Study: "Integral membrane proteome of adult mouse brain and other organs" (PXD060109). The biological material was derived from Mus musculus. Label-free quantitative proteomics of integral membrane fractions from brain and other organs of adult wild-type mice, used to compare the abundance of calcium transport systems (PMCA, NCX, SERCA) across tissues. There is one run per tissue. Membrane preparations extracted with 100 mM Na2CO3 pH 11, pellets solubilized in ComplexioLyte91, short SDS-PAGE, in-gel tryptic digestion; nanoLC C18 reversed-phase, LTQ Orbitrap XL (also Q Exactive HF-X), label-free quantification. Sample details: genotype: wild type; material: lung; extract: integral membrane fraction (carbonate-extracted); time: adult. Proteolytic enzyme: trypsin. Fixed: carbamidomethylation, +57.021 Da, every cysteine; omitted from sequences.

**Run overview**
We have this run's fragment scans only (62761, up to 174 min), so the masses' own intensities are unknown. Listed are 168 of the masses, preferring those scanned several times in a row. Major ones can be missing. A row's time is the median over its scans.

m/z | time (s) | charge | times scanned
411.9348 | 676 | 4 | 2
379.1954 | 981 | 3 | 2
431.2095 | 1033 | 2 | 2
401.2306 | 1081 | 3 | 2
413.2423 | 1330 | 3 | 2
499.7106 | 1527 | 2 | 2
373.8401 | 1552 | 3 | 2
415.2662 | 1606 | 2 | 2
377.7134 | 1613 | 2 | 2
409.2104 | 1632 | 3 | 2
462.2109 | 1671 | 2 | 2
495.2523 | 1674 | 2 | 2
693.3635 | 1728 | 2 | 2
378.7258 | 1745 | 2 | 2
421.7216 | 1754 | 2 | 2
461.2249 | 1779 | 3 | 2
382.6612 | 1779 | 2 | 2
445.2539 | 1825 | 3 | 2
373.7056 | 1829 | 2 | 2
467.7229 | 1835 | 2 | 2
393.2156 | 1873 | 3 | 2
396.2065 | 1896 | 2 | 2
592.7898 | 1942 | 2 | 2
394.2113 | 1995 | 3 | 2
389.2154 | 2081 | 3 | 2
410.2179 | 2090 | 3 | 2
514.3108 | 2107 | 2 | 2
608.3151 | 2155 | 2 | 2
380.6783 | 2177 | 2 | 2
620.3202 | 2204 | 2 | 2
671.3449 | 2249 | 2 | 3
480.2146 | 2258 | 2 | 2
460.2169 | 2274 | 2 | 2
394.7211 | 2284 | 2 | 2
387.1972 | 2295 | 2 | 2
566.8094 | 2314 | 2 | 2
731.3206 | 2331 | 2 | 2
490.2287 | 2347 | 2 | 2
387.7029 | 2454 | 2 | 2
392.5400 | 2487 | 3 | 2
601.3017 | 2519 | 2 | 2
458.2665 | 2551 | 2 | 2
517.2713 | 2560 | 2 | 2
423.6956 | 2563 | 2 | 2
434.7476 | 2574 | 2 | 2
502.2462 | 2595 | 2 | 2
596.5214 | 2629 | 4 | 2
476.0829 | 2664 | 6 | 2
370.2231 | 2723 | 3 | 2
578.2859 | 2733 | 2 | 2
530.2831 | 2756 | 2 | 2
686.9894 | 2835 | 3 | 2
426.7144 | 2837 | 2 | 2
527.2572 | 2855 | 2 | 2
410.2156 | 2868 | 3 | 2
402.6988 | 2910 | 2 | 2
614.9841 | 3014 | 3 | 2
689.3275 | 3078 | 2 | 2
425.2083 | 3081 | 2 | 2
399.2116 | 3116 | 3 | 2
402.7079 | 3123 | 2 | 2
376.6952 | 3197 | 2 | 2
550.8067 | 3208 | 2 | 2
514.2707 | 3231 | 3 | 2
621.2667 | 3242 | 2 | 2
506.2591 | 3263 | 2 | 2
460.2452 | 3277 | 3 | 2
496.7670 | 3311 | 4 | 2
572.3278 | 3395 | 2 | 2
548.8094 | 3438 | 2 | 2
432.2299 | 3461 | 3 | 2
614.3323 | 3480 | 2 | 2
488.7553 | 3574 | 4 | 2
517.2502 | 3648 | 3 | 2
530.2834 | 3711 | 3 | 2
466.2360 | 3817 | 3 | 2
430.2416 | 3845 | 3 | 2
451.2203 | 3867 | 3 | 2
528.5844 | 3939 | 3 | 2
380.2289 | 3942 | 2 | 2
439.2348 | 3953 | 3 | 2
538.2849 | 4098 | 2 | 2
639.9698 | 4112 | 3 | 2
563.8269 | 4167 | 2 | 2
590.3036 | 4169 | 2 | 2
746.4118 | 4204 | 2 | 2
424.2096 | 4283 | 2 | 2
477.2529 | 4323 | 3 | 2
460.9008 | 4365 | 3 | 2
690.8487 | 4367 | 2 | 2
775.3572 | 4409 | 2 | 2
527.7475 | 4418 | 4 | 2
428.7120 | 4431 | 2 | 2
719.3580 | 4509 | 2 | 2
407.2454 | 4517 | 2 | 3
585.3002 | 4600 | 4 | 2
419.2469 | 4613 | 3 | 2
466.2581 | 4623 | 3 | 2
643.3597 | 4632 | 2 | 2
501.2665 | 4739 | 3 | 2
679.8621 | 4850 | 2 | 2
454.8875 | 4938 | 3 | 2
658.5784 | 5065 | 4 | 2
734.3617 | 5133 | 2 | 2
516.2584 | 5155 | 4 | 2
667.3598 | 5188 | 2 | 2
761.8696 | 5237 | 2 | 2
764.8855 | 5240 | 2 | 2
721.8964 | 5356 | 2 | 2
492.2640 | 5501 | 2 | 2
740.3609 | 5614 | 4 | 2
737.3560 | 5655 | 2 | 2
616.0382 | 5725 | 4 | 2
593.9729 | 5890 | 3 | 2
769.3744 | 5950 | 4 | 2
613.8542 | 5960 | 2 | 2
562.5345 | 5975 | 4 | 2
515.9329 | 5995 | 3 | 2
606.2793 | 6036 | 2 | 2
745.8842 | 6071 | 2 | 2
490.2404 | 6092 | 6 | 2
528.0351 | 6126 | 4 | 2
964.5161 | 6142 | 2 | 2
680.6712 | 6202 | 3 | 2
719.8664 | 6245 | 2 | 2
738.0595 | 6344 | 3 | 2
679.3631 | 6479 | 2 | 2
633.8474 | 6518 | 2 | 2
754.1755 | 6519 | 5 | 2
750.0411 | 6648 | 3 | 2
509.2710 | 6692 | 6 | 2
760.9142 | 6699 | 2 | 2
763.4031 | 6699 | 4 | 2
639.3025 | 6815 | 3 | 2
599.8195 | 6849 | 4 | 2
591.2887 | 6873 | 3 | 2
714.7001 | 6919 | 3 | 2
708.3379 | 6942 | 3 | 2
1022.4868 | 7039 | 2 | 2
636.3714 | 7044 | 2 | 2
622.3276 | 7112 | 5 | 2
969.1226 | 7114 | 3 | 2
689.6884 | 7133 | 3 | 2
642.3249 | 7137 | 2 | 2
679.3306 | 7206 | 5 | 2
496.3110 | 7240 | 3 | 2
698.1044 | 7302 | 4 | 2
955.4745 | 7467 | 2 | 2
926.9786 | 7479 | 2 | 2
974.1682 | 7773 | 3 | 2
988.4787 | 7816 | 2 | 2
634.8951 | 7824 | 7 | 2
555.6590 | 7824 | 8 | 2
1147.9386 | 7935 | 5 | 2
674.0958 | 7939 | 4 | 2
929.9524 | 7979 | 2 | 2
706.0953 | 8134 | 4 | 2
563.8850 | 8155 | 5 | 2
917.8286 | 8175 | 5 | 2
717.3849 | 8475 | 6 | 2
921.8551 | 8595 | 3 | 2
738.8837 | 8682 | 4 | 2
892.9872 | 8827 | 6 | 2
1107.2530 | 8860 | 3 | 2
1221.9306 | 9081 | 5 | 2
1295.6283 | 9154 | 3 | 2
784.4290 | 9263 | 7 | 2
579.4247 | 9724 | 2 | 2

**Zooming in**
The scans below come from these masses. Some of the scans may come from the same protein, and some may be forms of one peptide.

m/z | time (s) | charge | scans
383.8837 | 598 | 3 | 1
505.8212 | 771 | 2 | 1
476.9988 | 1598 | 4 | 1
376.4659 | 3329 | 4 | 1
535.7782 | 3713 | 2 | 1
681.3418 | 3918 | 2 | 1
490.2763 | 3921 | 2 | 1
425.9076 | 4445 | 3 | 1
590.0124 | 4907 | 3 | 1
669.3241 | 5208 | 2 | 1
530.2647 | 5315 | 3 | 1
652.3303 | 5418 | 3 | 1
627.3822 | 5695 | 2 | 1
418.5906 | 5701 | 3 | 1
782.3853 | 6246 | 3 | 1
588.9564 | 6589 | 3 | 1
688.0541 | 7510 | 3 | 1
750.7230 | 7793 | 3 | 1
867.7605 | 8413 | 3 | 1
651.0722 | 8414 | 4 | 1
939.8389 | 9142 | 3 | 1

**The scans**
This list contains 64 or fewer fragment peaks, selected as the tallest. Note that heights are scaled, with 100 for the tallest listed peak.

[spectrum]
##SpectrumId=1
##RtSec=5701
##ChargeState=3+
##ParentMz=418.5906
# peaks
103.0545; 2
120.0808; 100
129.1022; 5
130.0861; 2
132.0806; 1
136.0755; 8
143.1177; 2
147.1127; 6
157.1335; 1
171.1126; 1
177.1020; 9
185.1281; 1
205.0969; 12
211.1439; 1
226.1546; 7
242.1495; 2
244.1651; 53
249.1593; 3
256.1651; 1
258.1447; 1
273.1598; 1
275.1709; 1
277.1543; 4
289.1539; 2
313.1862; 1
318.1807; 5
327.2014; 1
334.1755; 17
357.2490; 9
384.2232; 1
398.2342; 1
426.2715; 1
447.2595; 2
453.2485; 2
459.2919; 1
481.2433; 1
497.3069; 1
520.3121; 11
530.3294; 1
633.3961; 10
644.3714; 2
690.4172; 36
Suggested sequence: LAAVAAINAAIQK (very likely, 90%)
From: Ras GTPase-activating-like protein IQGAP1 (Iqgap1, Q9JKF1)
Annotated peaks:
129.1022 y_1-H2O+
130.0861 y_1-NH3+
147.1127 y_1+
157.1335 a_2+
185.1281 b_2+
256.1651 b_3+
258.1447 y_2-NH3+
275.1709 y_2+
426.2715 b_5+
459.2919 y_4+
497.3069 b_6+
530.3294 y_5+
644.3714 y_6+
Looks chimeric with: FGLYLPK (2+, m/z 419.25): b_2+ 205.0969, y_2+ 244.1651, b_3+ 318.1807, y_3+ 357.2490, b_4+ 481.2433, y_4+ 520.3121, y_5+ 633.3961, y_6+ 690.4172

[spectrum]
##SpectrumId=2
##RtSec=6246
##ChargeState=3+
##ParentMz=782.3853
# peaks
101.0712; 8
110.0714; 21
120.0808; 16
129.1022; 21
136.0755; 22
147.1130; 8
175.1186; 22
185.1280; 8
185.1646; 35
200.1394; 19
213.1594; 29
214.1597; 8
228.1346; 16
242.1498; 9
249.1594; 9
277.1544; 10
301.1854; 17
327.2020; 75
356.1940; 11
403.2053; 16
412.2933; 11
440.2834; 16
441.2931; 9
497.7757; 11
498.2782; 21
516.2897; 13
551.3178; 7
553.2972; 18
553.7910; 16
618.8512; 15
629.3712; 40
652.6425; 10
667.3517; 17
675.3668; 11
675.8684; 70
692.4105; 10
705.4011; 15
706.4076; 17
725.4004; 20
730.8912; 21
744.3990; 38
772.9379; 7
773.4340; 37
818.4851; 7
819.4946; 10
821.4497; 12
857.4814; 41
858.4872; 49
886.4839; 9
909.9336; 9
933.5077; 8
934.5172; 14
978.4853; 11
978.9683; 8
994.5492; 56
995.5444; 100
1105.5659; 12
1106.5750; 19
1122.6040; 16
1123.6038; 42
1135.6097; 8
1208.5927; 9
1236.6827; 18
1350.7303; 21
Suggested sequence: YLLHEEDYFGEKEYLVAAR (very likely, 90%)
From: Dihydroxyacetone phosphate acyltransferase (Gnpat, P98192)
Annotated peaks:
110.0714 Imm-H
120.0808 Imm-F
136.0755 Imm-Y
175.1186 y_1+
249.1594 a_2+
277.1544 b_2+
652.6425 y_16+++
692.4105 y_6+
821.4497 y_7+
909.9336 y_15++
1135.6097 y_10+
Looks chimeric with: LVNLQHLDLLNNR (2+, m/z 781.45): b_2+ 213.1594, b_3+ 327.2020, y_3+ 403.2053, b_4+ 440.2834, y_4+ 516.2897, y_5+ 629.3712, b_6+ 705.4011, y_6+ 744.3990, b_7+ 818.4851, y_7+ 857.4814, y_9+ 1122.6040

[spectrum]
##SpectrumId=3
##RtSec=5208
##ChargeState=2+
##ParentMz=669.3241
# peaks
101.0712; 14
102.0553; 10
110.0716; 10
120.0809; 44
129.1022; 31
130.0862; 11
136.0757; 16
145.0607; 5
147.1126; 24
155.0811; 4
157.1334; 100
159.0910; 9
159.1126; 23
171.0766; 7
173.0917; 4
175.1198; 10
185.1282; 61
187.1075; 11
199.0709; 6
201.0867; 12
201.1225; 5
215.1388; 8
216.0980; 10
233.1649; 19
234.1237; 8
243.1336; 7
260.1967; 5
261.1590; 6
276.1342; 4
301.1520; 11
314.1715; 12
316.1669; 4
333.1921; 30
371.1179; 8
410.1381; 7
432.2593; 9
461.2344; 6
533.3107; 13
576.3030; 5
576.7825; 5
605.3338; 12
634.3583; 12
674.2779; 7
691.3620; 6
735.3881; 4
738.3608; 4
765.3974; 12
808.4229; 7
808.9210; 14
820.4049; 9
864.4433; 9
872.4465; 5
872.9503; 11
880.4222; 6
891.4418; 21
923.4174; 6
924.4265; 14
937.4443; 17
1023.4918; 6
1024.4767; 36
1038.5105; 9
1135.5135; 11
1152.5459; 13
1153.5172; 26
Suggested sequence: ALESGDMTTVWK (near certain, 99%)
From: Ras GTPase-activating-like protein IQGAP1 (Iqgap1, Q9JKF1)
Annotated peaks:
102.0553 Imm-E
129.1022 y_1-H2O+
130.0862 y_1-NH3+
145.0607 int(SG)
147.1126 y_1+
157.1334 a_2+
159.0910 Imm-W
185.1282 b_2+
201.1225 int(TV)
215.1388 int(LE-CO)
243.1336 int(LE)
314.1715 b_3+
316.1669 y_2-NH3+
333.1921 y_2+
432.2593 y_3+
533.3107 y_4+
634.3583 y_5+
765.3974 y_6+
880.4222 y_7+
937.4443 y_8+
1024.4767 y_9+
1135.5135 y_10-H2O+
1153.5172 y_10+

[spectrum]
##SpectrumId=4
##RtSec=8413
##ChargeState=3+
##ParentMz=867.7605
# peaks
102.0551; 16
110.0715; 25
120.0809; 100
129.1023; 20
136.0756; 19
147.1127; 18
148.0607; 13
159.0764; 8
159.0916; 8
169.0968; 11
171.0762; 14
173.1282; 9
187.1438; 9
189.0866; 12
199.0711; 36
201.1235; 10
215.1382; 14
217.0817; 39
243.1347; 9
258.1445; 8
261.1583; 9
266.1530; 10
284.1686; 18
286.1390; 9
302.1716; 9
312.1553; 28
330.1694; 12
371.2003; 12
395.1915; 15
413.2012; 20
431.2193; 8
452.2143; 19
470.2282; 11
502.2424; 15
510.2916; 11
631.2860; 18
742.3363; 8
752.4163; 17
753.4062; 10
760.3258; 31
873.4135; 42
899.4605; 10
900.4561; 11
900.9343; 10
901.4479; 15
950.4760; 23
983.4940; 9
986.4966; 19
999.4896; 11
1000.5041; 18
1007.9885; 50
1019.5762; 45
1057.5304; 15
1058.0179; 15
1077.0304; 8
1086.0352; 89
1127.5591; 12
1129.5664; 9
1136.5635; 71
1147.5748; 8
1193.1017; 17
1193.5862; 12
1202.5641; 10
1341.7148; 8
Suggested sequence: ESLTGVDVLREEASEILEEMSHK (near certain, 99%)
From: Dihydroxyacetone phosphate acyltransferase (Gnpat, P98192)
Annotated peaks:
102.0551 a_1+
110.0715 Imm-H
129.1023 y_1-H2O+
147.1127 y_1+
159.0764 int(TG)
173.1282 int(SL-CO)
187.1438 int(LT-CO)
189.0866 a_2+
199.0711 b_2-H2O+
201.1235 int(SL)
215.1382 int(LT)
217.0817 b_2+
243.1347 int(EI)
258.1445 int(TGV)
284.1686 y_2+
302.1716 a_3+
312.1553 b_3-H2O+
330.1694 b_3+
371.2003 y_3+
413.2012 b_4-H2O+
431.2193 b_4+
470.2282 b_5-H2O+
502.2424 y_4+
631.2860 y_5+
760.3258 y_6+
873.4135 y_7+
900.9343 y_15++
950.4760 y_16++
986.4966 y_8+
999.4896 y_17-NH3++
1007.9885 y_17++
1057.5304 y_18++
1077.0304 y_19-H2O++
1086.0352 y_19++
1127.5591 y_20-H2O++
1136.5635 y_20++
1193.1017 y_21++
1202.5641 y_10+

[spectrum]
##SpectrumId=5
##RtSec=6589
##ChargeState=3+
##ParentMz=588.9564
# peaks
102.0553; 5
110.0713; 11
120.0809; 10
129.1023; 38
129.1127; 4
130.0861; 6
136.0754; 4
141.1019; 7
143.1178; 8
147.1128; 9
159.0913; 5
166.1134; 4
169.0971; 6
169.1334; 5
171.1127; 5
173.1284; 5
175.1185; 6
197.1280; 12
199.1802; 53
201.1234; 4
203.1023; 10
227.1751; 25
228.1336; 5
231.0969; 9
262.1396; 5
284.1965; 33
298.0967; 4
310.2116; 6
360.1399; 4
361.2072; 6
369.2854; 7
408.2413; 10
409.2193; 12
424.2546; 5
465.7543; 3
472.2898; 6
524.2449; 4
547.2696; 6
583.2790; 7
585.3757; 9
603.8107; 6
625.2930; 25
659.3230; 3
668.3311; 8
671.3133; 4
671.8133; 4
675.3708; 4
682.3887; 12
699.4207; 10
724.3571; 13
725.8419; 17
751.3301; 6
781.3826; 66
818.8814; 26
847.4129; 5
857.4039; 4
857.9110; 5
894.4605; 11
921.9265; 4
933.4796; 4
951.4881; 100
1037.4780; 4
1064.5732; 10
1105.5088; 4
Suggested sequence: KWDEFEDLLEERR (very likely, 90%)
From: Dihydroxyacetone phosphate acyltransferase (Gnpat, P98192)
Annotated peaks:
102.0553 Imm-E
120.0809 Imm-F
129.1127 Imm-R
159.0913 Imm-W
166.1134 y_2++
175.1185 y_1+
408.2413 y_6++
465.7543 y_7++
583.2790 parent-NH3+++
603.8107 y_9++
659.3230 y_10-H2O++
668.3311 y_10++
725.8419 y_11++
818.8814 y_12++
Looks chimeric with: KFPVLNPATEEVICHVEEGDKADVDK (5+, m/z 588.70): y_1+ 147.1128, y_2+ 262.1396, y_3+ 361.2072, b_4+ 472.2898, y_5+ 547.2696, b_5+ 585.3757, y_6+ 675.3708, b_6+ 699.4207, y_8+ 847.4129

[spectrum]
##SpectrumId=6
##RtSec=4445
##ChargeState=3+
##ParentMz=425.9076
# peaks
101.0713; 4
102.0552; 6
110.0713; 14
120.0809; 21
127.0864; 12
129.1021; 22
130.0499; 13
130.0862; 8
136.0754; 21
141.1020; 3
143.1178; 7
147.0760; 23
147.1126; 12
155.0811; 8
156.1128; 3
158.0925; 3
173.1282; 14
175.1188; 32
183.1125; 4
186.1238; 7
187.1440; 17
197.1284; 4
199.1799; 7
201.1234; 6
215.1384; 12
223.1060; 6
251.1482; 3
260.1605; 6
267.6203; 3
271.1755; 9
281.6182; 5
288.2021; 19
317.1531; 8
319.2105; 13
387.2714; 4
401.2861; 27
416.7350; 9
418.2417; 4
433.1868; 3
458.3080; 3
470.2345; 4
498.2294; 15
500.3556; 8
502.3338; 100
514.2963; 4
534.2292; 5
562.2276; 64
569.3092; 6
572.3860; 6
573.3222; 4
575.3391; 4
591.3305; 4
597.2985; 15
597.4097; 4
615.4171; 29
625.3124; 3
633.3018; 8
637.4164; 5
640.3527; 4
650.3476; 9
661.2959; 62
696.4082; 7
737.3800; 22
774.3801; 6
Suggested sequence: M(+15.99)REEVITLIR (near certain, 99%)
From: Ras GTPase-activating-like protein IQGAP1 (Iqgap1, Q9JKF1)
Annotated peaks:
102.0552 Imm-E
158.0925 y_1-NH3+
175.1188 y_1+
187.1440 int(IT-CO)
197.1284 int(IT-H2O)
215.1384 int(IT)
271.1755 y_2-NH3+
281.6182 b_4++
288.2021 y_2+
401.2861 y_3+
433.1868 b_3+
498.2294 b_4-CH4SO+
502.3338 y_4+
534.2292 a_4+
562.2276 b_4+
597.2985 b_5-CH4SO+
597.4097 y_5-H2O+
615.4171 y_5+
633.3018 a_5+
661.2959 b_5+
774.3801 b_6+

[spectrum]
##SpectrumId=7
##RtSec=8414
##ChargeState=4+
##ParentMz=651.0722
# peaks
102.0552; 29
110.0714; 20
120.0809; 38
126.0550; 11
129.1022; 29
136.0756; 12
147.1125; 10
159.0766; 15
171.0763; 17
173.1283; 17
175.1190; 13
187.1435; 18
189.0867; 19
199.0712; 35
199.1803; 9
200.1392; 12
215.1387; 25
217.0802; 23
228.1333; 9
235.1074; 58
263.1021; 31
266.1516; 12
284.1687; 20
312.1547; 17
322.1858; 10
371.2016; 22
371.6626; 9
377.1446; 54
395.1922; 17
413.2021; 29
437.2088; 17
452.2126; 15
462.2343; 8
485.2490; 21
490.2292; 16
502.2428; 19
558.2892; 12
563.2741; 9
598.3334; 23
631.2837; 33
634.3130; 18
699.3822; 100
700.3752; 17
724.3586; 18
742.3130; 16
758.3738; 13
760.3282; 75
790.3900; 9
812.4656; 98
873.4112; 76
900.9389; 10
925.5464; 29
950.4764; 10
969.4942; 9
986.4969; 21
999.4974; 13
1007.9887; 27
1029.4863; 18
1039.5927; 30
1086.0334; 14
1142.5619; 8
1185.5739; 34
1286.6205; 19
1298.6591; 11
The same neutral mass as scan 4, in a different charge state and at about the same time. The peaks in common include that scan's y_5+, y_6+, y_7+, y_8+, y_15++, y_16++, y_17++ and y_19++.
Suggested sequence: ESLTGVDVLREEASEILEEMSHK (near certain, 99%)
From: Dihydroxyacetone phosphate acyltransferase (Gnpat, P98192)
Annotated peaks:
102.0552 a_1+
110.0714 Imm-H
129.1022 y_1-H2O+
147.1125 y_1+
189.0867 a_2+
199.0712 b_2-H2O+
217.0802 b_2+
284.1687 y_2+
312.1547 b_3-H2O+
371.2016 y_3+
371.6626 y_6-H2O++
413.2021 b_4-H2O+
437.2088 y_7++
502.2428 y_4+
563.2741 y_14+++
631.2837 y_5+
724.3586 y_19+++
742.3130 y_6-H2O+
760.3282 y_6+
873.4112 y_7+
900.9389 y_15++
950.4764 y_16++
986.4969 y_8+
1007.9887 y_17++
1086.0334 y_19++
Looks chimeric with: DFNLLTLYFR (2+, m/z 651.35): y_1+ 175.1190, b_2+ 263.1021, y_2+ 322.1858, b_3+ 377.1446, y_3+ 485.2490, b_4+ 490.2292, y_4+ 598.3334, y_5+ 699.3822, y_6+ 812.4656, y_7+ 925.5464, y_8+ 1039.5927

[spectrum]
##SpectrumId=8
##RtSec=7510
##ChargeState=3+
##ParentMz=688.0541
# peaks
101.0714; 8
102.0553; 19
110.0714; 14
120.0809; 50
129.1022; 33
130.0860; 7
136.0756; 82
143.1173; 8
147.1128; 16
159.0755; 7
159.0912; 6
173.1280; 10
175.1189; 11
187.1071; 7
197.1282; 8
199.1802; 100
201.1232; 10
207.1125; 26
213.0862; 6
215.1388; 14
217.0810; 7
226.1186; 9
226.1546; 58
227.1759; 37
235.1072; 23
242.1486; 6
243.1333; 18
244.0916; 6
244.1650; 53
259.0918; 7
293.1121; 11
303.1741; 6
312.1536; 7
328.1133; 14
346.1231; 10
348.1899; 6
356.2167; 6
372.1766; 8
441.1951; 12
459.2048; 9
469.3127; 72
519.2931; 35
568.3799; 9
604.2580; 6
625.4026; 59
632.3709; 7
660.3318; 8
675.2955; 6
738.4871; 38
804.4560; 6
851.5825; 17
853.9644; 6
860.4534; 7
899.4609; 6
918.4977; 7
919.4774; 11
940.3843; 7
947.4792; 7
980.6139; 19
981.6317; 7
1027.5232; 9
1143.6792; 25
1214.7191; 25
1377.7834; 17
Suggested sequence: ILEESLYAYEILGVPKPK (near certain, 99%)
From: Dihydroxyacetone phosphate acyltransferase (Gnpat, P98192)
Annotated peaks:
102.0553 Imm-E
129.1022 y_1-H2O+
130.0860 y_1-NH3+
136.0756 Imm-Y
147.1128 y_1+
173.1280 int(SL-CO)
197.1282 int(VP)
199.1802 a_2+
201.1232 int(SL)
207.1125 int(YA-CO)
215.1388 int(LE-CO)
217.0810 int(ES)
226.1546 y_2-H2O+
227.1759 b_2+
235.1072 int(YA)
243.1333 int(LE)
244.1650 y_2+
259.0918 int(EE)
293.1121 int(YE)
328.1133 int(EES-H2O)
346.1231 int(EES)
348.1899 int(LYA)
356.2167 b_3+
372.1766 int(LEE)
459.2048 int(LEES)
469.3127 y_4+
568.3799 y_5+
625.4026 y_6+
738.4871 y_7+
851.5825 y_8+
853.9644 y_15++
918.4977 y_16++
919.4774 b_8+
980.6139 y_9+
1143.6792 y_10+
1214.7191 y_11+
1377.7834 y_12+

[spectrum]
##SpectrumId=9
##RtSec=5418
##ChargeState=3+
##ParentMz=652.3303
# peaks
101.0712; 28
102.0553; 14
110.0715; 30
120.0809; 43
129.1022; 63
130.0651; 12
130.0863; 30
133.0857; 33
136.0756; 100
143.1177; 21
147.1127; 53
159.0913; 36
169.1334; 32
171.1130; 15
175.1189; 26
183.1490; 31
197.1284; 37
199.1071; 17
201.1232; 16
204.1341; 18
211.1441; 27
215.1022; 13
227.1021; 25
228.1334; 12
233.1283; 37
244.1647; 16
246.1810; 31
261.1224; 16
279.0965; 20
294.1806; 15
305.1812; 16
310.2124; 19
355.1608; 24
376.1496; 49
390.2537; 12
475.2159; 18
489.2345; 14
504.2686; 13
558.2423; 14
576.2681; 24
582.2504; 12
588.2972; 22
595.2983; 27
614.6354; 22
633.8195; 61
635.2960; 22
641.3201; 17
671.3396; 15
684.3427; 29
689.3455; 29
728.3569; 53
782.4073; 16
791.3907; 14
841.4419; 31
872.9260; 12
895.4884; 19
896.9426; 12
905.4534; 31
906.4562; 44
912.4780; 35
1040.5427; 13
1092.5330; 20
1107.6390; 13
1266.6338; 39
Suggested sequence: LPYDVTPEQALSHEEVK (near certain, 99%)
From: Ras GTPase-activating-like protein IQGAP1 (Iqgap1, Q9JKF1)
Annotated peaks:
101.0712 Imm-Q
102.0553 Imm-E
110.0715 Imm-H
129.1022 y_1-H2O+
130.0863 y_1-NH3+
136.0756 Imm-Y
147.1127 y_1+
171.1130 int(TP-CO)
183.1490 a_2+
199.1071 int(TP)
201.1232 int(VT)
211.1441 b_2+
215.1022 int(DV)
227.1021 int(PE)
233.1283 int(PY-CO)
246.1810 y_2+
261.1224 int(PY)
279.0965 int(YD)
355.1608 int(PEQ)
376.1496 int(PYD)
475.2159 int(PYDV)
489.2345 b_4+
504.2686 y_4+
576.2681 int(PYDVT)
588.2972 b_5+
614.6354 y_16+++
633.8195 y_11++
641.3201 y_5+
671.3396 b_6-H2O+
684.3427 y_12++
689.3455 b_6+
728.3569 y_6+
791.3907 y_14++
841.4419 y_7+
872.9260 y_15++
912.4780 y_8+
1040.5427 y_9+
1266.6338 y_11+

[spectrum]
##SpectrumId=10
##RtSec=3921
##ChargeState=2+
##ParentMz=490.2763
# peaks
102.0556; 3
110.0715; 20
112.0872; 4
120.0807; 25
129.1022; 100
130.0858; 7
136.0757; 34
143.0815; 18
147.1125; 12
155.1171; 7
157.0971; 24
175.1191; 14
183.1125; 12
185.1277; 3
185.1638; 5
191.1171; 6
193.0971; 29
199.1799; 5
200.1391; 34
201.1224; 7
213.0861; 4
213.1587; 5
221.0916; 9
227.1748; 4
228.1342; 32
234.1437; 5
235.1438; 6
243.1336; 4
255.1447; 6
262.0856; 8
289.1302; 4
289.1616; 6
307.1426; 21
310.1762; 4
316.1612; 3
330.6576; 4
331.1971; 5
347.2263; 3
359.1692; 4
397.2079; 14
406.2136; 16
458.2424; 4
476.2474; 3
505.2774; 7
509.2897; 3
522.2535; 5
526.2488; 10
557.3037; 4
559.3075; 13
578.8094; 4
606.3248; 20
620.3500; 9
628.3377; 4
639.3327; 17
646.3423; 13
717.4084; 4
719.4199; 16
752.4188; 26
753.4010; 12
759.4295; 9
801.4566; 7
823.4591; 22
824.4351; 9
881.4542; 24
Suggested sequence: no peptide assigned
Several fragments fit a peptide of similar m/z: VGAFTVVCK (2+, m/z 490.77): y_1+ 147.1125, b_2+ 157.0971, b_3+ 228.1342, y_2+ 307.1426, y_3+ 406.2136, b_5+ 476.2474, y_4+ 505.2774, y_5+ 606.3248, y_6+ 753.4010, y_7+ 824.4351, y_8+ 881.4542

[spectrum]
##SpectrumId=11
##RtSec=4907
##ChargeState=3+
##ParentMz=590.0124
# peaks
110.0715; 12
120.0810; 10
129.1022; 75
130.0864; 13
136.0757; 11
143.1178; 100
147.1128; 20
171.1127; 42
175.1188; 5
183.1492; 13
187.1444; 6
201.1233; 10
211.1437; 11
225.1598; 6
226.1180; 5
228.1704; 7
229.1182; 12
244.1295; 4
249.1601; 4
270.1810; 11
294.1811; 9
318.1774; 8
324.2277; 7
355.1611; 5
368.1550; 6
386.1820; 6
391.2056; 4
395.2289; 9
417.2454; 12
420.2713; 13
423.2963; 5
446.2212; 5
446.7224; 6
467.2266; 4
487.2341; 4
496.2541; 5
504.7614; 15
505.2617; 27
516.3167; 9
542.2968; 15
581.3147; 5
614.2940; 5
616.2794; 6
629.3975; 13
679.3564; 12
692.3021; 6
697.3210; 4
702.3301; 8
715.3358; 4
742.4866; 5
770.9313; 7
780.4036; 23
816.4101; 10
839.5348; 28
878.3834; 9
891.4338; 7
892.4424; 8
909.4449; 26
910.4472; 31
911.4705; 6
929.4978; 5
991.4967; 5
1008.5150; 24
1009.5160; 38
Suggested sequence: VKSEEDKIPLLVVGNK (near certain, 99%)
From: Ras-related protein Ral-B (Ralb, Q9JIW9)
Annotated peaks:
129.1022 y_1-H2O+
130.0864 y_1-NH3+
147.1128 y_1+
211.1437 b_2-NH3+
228.1704 b_2+
244.1295 y_2-NH3+
318.1774 y_3+
324.2277 int(IPL)
417.2454 y_4+
420.2713 y_8++
423.2963 int(PLLV)
505.2617 b_9-NH3++
516.3167 y_5+
629.3975 y_6+
742.4866 y_7+
770.9313 y_14++
816.4101 b_7+
839.5348 y_8+
929.4978 b_8+
1009.5160 b_9-NH3+

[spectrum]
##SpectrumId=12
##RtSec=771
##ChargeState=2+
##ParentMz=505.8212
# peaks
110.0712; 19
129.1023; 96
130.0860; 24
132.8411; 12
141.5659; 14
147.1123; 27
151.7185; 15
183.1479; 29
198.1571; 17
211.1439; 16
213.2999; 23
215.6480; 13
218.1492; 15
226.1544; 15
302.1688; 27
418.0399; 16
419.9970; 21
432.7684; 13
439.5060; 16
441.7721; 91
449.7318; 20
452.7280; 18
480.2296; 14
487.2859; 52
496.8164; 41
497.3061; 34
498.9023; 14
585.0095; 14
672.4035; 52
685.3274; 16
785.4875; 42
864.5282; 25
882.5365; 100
Suggested sequence: KPIGKPATAK (near certain, 99%)
From: Dihydroxyacetone phosphate acyltransferase (Gnpat, P98192)
Annotated peaks:
129.1023 y_1-H2O+
130.0860 y_1-NH3+
147.1123 y_1+
183.1479 int(PI-CO)
198.1571 a_2+
211.1439 int(PI)
218.1492 y_2+
226.1544 b_2+
302.1688 y_3-NH3+
432.7684 b_9++
441.7721 y_9++
487.2859 y_5+
496.8164 parent-H2O++
497.3061 parent-NH3++
672.4035 y_7+
785.4875 y_8+
864.5282 b_9+
882.5365 y_9+

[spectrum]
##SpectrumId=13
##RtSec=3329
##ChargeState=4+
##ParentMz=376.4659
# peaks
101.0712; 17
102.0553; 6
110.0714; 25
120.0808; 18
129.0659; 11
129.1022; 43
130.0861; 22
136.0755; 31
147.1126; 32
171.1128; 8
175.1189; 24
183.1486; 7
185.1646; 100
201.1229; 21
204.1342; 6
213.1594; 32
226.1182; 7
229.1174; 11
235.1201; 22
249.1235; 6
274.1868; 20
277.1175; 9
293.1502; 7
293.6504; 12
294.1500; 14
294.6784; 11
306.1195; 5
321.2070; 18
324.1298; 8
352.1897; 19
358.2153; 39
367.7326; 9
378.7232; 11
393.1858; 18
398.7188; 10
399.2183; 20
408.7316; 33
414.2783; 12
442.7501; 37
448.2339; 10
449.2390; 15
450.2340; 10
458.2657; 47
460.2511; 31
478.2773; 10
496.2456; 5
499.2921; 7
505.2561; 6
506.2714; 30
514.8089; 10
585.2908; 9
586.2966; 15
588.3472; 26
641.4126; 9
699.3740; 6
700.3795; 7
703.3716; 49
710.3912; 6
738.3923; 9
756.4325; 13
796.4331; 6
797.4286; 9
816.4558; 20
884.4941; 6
Suggested sequence: PHSALLGADARPGLK (near certain, 99%)
From: LEM domain-containing protein 2 (Lemd2, Q6DVA0)
Annotated peaks:
110.0714 Imm-H
129.1022 y_1-H2O+
130.0861 y_1-NH3+
147.1126 y_1+
235.1201 b_2+
321.2070 y_6++
378.7232 y_7++
393.1858 b_4+
414.2783 y_4+
442.7501 y_9++
478.2773 a_5+
499.2921 y_10++
506.2714 b_5+
641.4126 y_6+
756.4325 y_7+
884.4941 y_9+

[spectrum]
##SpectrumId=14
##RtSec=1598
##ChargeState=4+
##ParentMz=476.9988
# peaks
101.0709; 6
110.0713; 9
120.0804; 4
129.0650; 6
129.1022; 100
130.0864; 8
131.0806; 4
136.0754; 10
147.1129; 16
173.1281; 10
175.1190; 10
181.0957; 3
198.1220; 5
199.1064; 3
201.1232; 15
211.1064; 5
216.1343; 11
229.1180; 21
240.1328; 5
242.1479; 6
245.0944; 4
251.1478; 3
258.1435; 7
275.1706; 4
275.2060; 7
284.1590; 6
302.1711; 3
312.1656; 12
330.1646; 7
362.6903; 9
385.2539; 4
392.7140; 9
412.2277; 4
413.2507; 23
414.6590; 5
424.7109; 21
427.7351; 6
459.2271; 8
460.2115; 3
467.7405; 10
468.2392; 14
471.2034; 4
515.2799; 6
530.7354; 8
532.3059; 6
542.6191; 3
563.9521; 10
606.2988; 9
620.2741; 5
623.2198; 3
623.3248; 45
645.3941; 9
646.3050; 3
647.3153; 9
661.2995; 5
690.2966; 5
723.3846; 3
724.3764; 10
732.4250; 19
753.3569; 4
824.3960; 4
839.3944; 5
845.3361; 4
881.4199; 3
Suggested sequence: SKPM(+15.99)KEDNNLSLQEKK (near certain, 99%)
From: Ras GTPase-activating-like protein IQGAP1 (Iqgap1, Q9JKF1)
Annotated peaks:
101.0709 Imm-Q
129.1022 y_1-H2O+
130.0864 y_1-NH3+
147.1129 y_1+
198.1220 b_2-H2O+
199.1064 b_2-NH3+
216.1343 b_2+
258.1435 y_4-NH3++
275.2060 y_2+
515.2799 y_4-NH3+
530.7354 b_9++
532.3059 y_4+
563.9521 y_14+++
645.3941 y_5+
723.3846 y_12++
732.4250 y_6+

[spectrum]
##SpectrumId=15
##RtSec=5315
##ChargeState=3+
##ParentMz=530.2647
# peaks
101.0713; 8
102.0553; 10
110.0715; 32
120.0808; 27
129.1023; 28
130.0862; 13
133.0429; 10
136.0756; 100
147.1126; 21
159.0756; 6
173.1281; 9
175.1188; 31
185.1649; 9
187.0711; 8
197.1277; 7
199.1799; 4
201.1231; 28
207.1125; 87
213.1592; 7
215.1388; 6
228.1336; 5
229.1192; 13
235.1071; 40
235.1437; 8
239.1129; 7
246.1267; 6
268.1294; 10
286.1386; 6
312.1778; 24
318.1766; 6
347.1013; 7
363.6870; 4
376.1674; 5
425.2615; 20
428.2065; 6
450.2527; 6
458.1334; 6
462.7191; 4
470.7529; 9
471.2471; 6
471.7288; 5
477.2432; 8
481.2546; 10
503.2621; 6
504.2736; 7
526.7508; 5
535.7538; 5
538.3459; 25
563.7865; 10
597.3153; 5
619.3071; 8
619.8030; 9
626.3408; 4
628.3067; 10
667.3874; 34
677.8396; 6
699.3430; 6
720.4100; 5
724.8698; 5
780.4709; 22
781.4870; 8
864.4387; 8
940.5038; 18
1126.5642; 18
Suggested sequence: AYVEGECLELLHR (near certain, 99%)
From: Histocompatibility 2, M region locus 3 (H2-M3, Q31093)
Annotated peaks:
102.0553 Imm-E
110.0715 Imm-H
133.0429 Imm-C(cam)
136.0756 Imm-Y
159.0756 int(EG-CO)
175.1188 y_1+
187.0711 int(EG)
201.1231 int(VE-CO)
207.1125 a_2+
229.1192 int(VE)
235.1071 b_2+
268.1294 int(VEG-H2O)
286.1386 int(VEG)
312.1778 y_2+
347.1013 int(GEC)
425.2615 y_3+
470.7529 y_7++
538.3459 y_4+
563.7865 y_9++
619.3071 y_10-H2O++
619.8030 y_10-H2O++ isotope
628.3067 y_10++
667.3874 y_5+
677.8396 y_11++
780.4709 y_6+
940.5038 y_7+
1126.5642 y_9+

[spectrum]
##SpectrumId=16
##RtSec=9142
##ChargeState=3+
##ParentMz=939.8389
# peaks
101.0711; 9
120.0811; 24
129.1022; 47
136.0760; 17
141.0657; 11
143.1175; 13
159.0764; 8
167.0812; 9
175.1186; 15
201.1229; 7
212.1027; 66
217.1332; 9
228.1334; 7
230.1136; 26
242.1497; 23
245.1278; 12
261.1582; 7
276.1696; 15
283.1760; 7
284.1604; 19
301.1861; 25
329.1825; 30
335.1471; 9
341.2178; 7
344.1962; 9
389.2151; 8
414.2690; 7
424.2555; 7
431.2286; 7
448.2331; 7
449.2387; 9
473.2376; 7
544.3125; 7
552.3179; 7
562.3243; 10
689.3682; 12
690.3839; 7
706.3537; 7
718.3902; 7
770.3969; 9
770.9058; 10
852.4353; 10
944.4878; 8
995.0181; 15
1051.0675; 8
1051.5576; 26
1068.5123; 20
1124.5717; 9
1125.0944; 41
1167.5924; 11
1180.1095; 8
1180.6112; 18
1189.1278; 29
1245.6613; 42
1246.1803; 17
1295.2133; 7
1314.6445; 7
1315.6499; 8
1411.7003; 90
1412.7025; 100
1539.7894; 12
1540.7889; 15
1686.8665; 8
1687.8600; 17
Suggested sequence: GTAVLQFLTSLFKPFVESYQLLCR (near certain, 99%)
From: Dihydroxyacetone phosphate acyltransferase (Gnpat, P98192)
Annotated peaks:
101.0711 Imm-Q
120.0811 Imm-F
136.0760 Imm-Y
141.0657 b_2-H2O+
159.0764 b_2+
175.1186 y_1+
212.1027 b_3-H2O+
230.1136 b_3+
301.1861 a_4+
329.1825 b_4+
335.1471 y_2+
341.2178 int(VLQ)
344.1962 int(PFV)
389.2151 int(LQF)
424.2555 b_5-H2O+
448.2331 y_3+
449.2387 int(FLTS)
473.2376 int(PFVE)
552.3179 b_6-H2O+
689.3682 y_5+
706.3537 y_11++
770.3969 y_12++
852.4353 y_6+
1051.0675 y_17++
1068.5123 y_8+
1167.5924 y_9+
1180.1095 y_19-NH3++
1180.6112 y_19-NH3++ isotope
1314.6445 y_10+
1315.6499 y_10+ isotope
1411.7003 y_11+
1412.7025 y_11+ isotope
1539.7894 y_12+
1540.7889 y_12+ isotope
1686.8665 y_13+

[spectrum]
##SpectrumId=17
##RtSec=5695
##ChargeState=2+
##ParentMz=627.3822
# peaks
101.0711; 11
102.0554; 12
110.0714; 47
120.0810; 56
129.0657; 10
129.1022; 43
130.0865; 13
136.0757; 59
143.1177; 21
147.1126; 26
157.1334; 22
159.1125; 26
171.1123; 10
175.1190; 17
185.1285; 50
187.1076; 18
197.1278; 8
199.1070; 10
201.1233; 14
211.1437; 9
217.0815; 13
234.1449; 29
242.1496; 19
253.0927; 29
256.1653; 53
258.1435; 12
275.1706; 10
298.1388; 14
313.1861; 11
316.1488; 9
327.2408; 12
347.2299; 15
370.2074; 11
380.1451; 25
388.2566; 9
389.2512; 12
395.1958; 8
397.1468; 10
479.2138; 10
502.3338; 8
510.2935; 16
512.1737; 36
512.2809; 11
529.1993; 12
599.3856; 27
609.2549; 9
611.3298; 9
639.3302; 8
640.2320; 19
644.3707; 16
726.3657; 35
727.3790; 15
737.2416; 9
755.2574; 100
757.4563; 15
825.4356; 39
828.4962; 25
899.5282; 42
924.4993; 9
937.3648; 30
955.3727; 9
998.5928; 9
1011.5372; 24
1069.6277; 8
Same neutral mass as scan 1, at another charge and at about the same time. Recurring here: that scan's b_2+, b_3+, y_1+, y_2+ and y_6+.
Suggested sequence: LAAVAAINAAIQK (near certain, 99%)
From: Ras GTPase-activating-like protein IQGAP1 (Iqgap1, Q9JKF1)
Annotated peaks:
101.0711 Imm-Q
129.1022 y_1-H2O+
130.0865 y_1-NH3+
147.1126 y_1+
157.1334 a_2+
185.1285 b_2+
242.1496 int(AAV)
256.1653 b_3+
258.1435 y_2-NH3+
275.1706 y_2+
313.1861 int(AIQ)
370.2074 int(AAIN)
388.2566 y_3+
644.3707 y_6+
757.4563 y_7+
828.4962 y_8+
899.5282 y_9+
998.5928 y_10+
1069.6277 y_11+
Looks chimeric with: HDSGDQDISVVSEYISK (3+, m/z 626.96): y_2+ 234.1449, b_2+ 253.0927, y_3+ 347.2299, b_4+ 397.1468, y_4+ 510.2935, b_5+ 512.1737, y_5+ 639.3302, b_6+ 640.2320, y_6+ 726.3657, b_7+ 755.2574, y_7+ 825.4356, y_8+ 924.4993, b_9+ 955.3727, y_9+ 1011.5372

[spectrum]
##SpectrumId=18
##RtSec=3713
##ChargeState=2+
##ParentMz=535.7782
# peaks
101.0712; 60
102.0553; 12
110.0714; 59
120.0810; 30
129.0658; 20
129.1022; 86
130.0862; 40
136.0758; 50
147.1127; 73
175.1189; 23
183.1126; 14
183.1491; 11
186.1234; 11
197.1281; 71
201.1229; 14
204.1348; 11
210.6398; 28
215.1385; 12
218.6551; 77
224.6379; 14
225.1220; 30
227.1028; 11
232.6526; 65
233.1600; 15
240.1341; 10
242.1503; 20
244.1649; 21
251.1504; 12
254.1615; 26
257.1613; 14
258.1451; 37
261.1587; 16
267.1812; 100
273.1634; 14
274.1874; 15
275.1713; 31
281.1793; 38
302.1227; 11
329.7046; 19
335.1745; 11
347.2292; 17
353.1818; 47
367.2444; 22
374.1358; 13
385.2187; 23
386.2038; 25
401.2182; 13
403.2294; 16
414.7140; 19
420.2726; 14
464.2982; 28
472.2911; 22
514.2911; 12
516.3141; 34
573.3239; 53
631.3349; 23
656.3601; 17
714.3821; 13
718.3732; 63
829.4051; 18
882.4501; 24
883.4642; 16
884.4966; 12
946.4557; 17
Suggested sequence: (-17.03)-QLQSDLQQK (near certain, 99%)
From: Ras GTPase-activating-like protein IQGAP1 (Iqgap1, Q9JKF1)
Annotated peaks:
101.0712 Imm-Q
129.1022 y_1-H2O+
130.0862 y_1-NH3+
147.1127 y_1+
197.1281 a_2+
225.1220 b_2+
257.1613 y_2-H2O+
258.1451 y_2-NH3+
275.1713 y_2+
335.1745 b_3-H2O+
353.1818 b_3+
385.2187 y_3-H2O+
386.2038 y_3-NH3+
403.2294 y_3+
414.7140 y_7-H2O++
516.3141 y_4+
631.3349 y_5+
718.3732 y_6+
829.4051 y_7-NH3+

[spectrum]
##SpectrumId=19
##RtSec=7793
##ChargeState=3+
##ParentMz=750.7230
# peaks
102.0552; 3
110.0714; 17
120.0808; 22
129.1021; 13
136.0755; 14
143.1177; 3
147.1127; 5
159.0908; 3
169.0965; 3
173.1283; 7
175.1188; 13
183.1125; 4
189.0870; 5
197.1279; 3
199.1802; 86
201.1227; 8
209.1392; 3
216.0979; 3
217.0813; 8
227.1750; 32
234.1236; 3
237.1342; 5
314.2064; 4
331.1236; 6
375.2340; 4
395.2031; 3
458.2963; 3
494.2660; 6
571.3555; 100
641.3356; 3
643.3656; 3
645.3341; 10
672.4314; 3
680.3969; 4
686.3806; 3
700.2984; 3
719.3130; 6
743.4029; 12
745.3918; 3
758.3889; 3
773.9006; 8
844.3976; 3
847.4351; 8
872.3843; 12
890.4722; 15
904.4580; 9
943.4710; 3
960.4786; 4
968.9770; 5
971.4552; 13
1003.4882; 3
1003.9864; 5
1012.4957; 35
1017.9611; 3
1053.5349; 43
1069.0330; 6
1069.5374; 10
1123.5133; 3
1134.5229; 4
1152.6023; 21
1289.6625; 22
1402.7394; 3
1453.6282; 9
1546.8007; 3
Suggested sequence: ILSENFGSIHVYFGDPVSLR (near certain, 99%)
From: Dihydroxyacetone phosphate acyltransferase (Gnpat, P98192)
Annotated peaks:
102.0552 Imm-E
110.0714 Imm-H
120.0808 Imm-F
136.0755 Imm-Y
173.1283 int(LS-CO)
175.1188 y_1+
183.1125 int(LS-H2O)
189.0870 int(SE-CO)
197.1279 int(PV)
199.1802 a_2+
201.1227 int(LS)
209.1392 int(HV-CO)
217.0813 int(SE)
227.1750 b_2+
237.1342 int(HV)
314.2064 b_3+
331.1236 int(SEN)
375.2340 y_3+
395.2031 int(GSIH)
571.3555 y_5+
645.3341 y_11++
686.3806 y_6+
743.4029 y_7+
745.3918 y_13++
773.9006 y_14++
847.4351 y_15++
890.4722 y_8+
904.4580 y_16++
968.9770 y_17++
1003.4882 y_18-H2O++
1003.9864 y_18-NH3++
1012.4957 y_18++
1053.5349 y_9+
1069.0330 y_19++
1069.5374 y_19++ isotope
1152.6023 y_10+
1289.6625 y_11+
1402.7394 y_12+
1546.8007 y_14+

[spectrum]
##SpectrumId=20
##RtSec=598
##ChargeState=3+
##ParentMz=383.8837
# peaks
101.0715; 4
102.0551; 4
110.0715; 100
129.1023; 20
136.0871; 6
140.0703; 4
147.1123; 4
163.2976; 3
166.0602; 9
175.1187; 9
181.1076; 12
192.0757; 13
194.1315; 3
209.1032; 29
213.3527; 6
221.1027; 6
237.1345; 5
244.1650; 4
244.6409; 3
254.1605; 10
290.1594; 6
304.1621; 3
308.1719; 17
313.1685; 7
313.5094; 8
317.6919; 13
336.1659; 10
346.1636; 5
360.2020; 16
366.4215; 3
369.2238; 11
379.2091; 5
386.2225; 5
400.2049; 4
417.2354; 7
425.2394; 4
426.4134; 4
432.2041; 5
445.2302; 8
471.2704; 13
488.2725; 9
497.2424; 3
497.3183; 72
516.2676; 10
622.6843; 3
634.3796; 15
Suggested sequence: AHVAHHPRPK (near certain, 99%)
From: Histocompatibility 2, M region locus 3 (H2-M3, Q31093)
Annotated peaks:
110.0715 Imm-H
129.1023 y_1-H2O+
147.1123 y_1+
181.1076 a_2+
209.1032 b_2+
237.1345 int(HV)
244.1650 y_2+
254.1605 int(PR)
290.1594 b_3-H2O+
308.1719 b_3+
317.6919 y_5++
346.1636 int(AHH)
379.2091 b_4+
386.2225 y_6++
445.2302 b_8-NH3++
471.2704 y_8++
488.2725 a_5+
497.3183 y_4+
516.2676 b_5+
634.3796 y_5+

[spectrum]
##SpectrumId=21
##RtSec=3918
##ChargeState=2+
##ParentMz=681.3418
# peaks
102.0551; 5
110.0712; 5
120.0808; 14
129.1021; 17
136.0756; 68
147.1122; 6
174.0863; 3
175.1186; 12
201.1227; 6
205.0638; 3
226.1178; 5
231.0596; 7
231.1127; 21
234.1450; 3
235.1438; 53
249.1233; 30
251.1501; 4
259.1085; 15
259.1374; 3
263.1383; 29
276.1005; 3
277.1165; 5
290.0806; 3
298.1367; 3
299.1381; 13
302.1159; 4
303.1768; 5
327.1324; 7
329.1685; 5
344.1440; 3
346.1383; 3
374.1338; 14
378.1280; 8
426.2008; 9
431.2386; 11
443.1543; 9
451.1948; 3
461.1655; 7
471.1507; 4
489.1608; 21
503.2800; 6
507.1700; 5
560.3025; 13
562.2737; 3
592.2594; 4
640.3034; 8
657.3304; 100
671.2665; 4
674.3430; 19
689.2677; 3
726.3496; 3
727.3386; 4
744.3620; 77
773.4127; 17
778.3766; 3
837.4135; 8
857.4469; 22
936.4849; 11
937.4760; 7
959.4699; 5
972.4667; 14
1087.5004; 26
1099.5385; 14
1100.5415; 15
Suggested sequence: YVYYVNGPATSK (near certain, 99%)
From: Dihydroxyacetone phosphate acyltransferase (Gnpat, P98192)
Annotated peaks:
129.1021 y_1-H2O+
136.0756 Imm-Y
147.1122 y_1+
226.1178 int(GPA)
234.1450 y_2+
235.1438 a_2+
263.1383 b_2+
299.1381 int(YY-CO)
327.1324 int(YY)
426.2008 b_3+
503.2800 y_5+
560.3025 y_6+
674.3430 y_7+
773.4127 y_8+
1099.5385 y_10+
1100.5415 y_10+ isotope

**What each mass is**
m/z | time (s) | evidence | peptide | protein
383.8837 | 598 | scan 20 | AHVAHHPRPK | H2-M3
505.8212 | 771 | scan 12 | KPIGKPATAK | Gnpat
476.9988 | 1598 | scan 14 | SKPM(+15.99)KEDNNLSLQEKK | Iqgap1
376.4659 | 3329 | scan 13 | PHSALLGADARPGLK | Lemd2
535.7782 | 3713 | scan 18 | (-17.03)-QLQSDLQQK | Iqgap1
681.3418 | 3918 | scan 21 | YVYYVNGPATSK | Gnpat
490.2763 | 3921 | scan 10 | unknown | -
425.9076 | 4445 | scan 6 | M(+15.99)REEVITLIR | Iqgap1
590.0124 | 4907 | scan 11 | VKSEEDKIPLLVVGNK | Ralb
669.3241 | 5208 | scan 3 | ALESGDMTTVWK | Iqgap1
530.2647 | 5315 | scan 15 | AYVEGECLELLHR | H2-M3
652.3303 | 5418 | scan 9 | LPYDVTPEQALSHEEVK | Iqgap1
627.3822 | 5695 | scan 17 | LAAVAAINAAIQK | Iqgap1
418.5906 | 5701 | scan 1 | LAAVAAINAAIQK | Iqgap1
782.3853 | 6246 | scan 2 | YLLHEEDYFGEKEYLVAAR | Gnpat
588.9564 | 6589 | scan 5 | KWDEFEDLLEERR | Gnpat
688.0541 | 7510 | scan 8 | ILEESLYAYEILGVPKPK | Gnpat
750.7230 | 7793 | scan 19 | ILSENFGSIHVYFGDPVSLR | Gnpat
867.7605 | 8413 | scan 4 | ESLTGVDVLREEASEILEEMSHK | Gnpat
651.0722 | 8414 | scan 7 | ESLTGVDVLREEASEILEEMSHK | Gnpat
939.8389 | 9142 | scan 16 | GTAVLQFLTSLFKPFVESYQLLCR | Gnpat

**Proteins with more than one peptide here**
- Scans 1, 3, 6, 9, 14, 17 and 18: 6 peptides of Ras GTPase-activating-like protein IQGAP1 (Iqgap1, Q9JKF1). These scans cover residues 349-357, 389-401, 466-477, 892-901, 1112-1128 and 1441-1456 of its 1657 residues.
- Scans 2, 4, 5, 7, 8, 12, 16, 19 and 21: 8 peptides of Dihydroxyacetone phosphate acyltransferase (Gnpat, P98192). These scans cover residues 30-42, 90-112, 286-303, 315-334, 561-603, 648-659 and 668-677 of its 678 residues.
- Scans 15 and 20: 2 peptides of Histocompatibility 2, M region locus 3 (H2-M3, Q31093). These scans cover residues 182-194 and 211-220 of its 336 residues.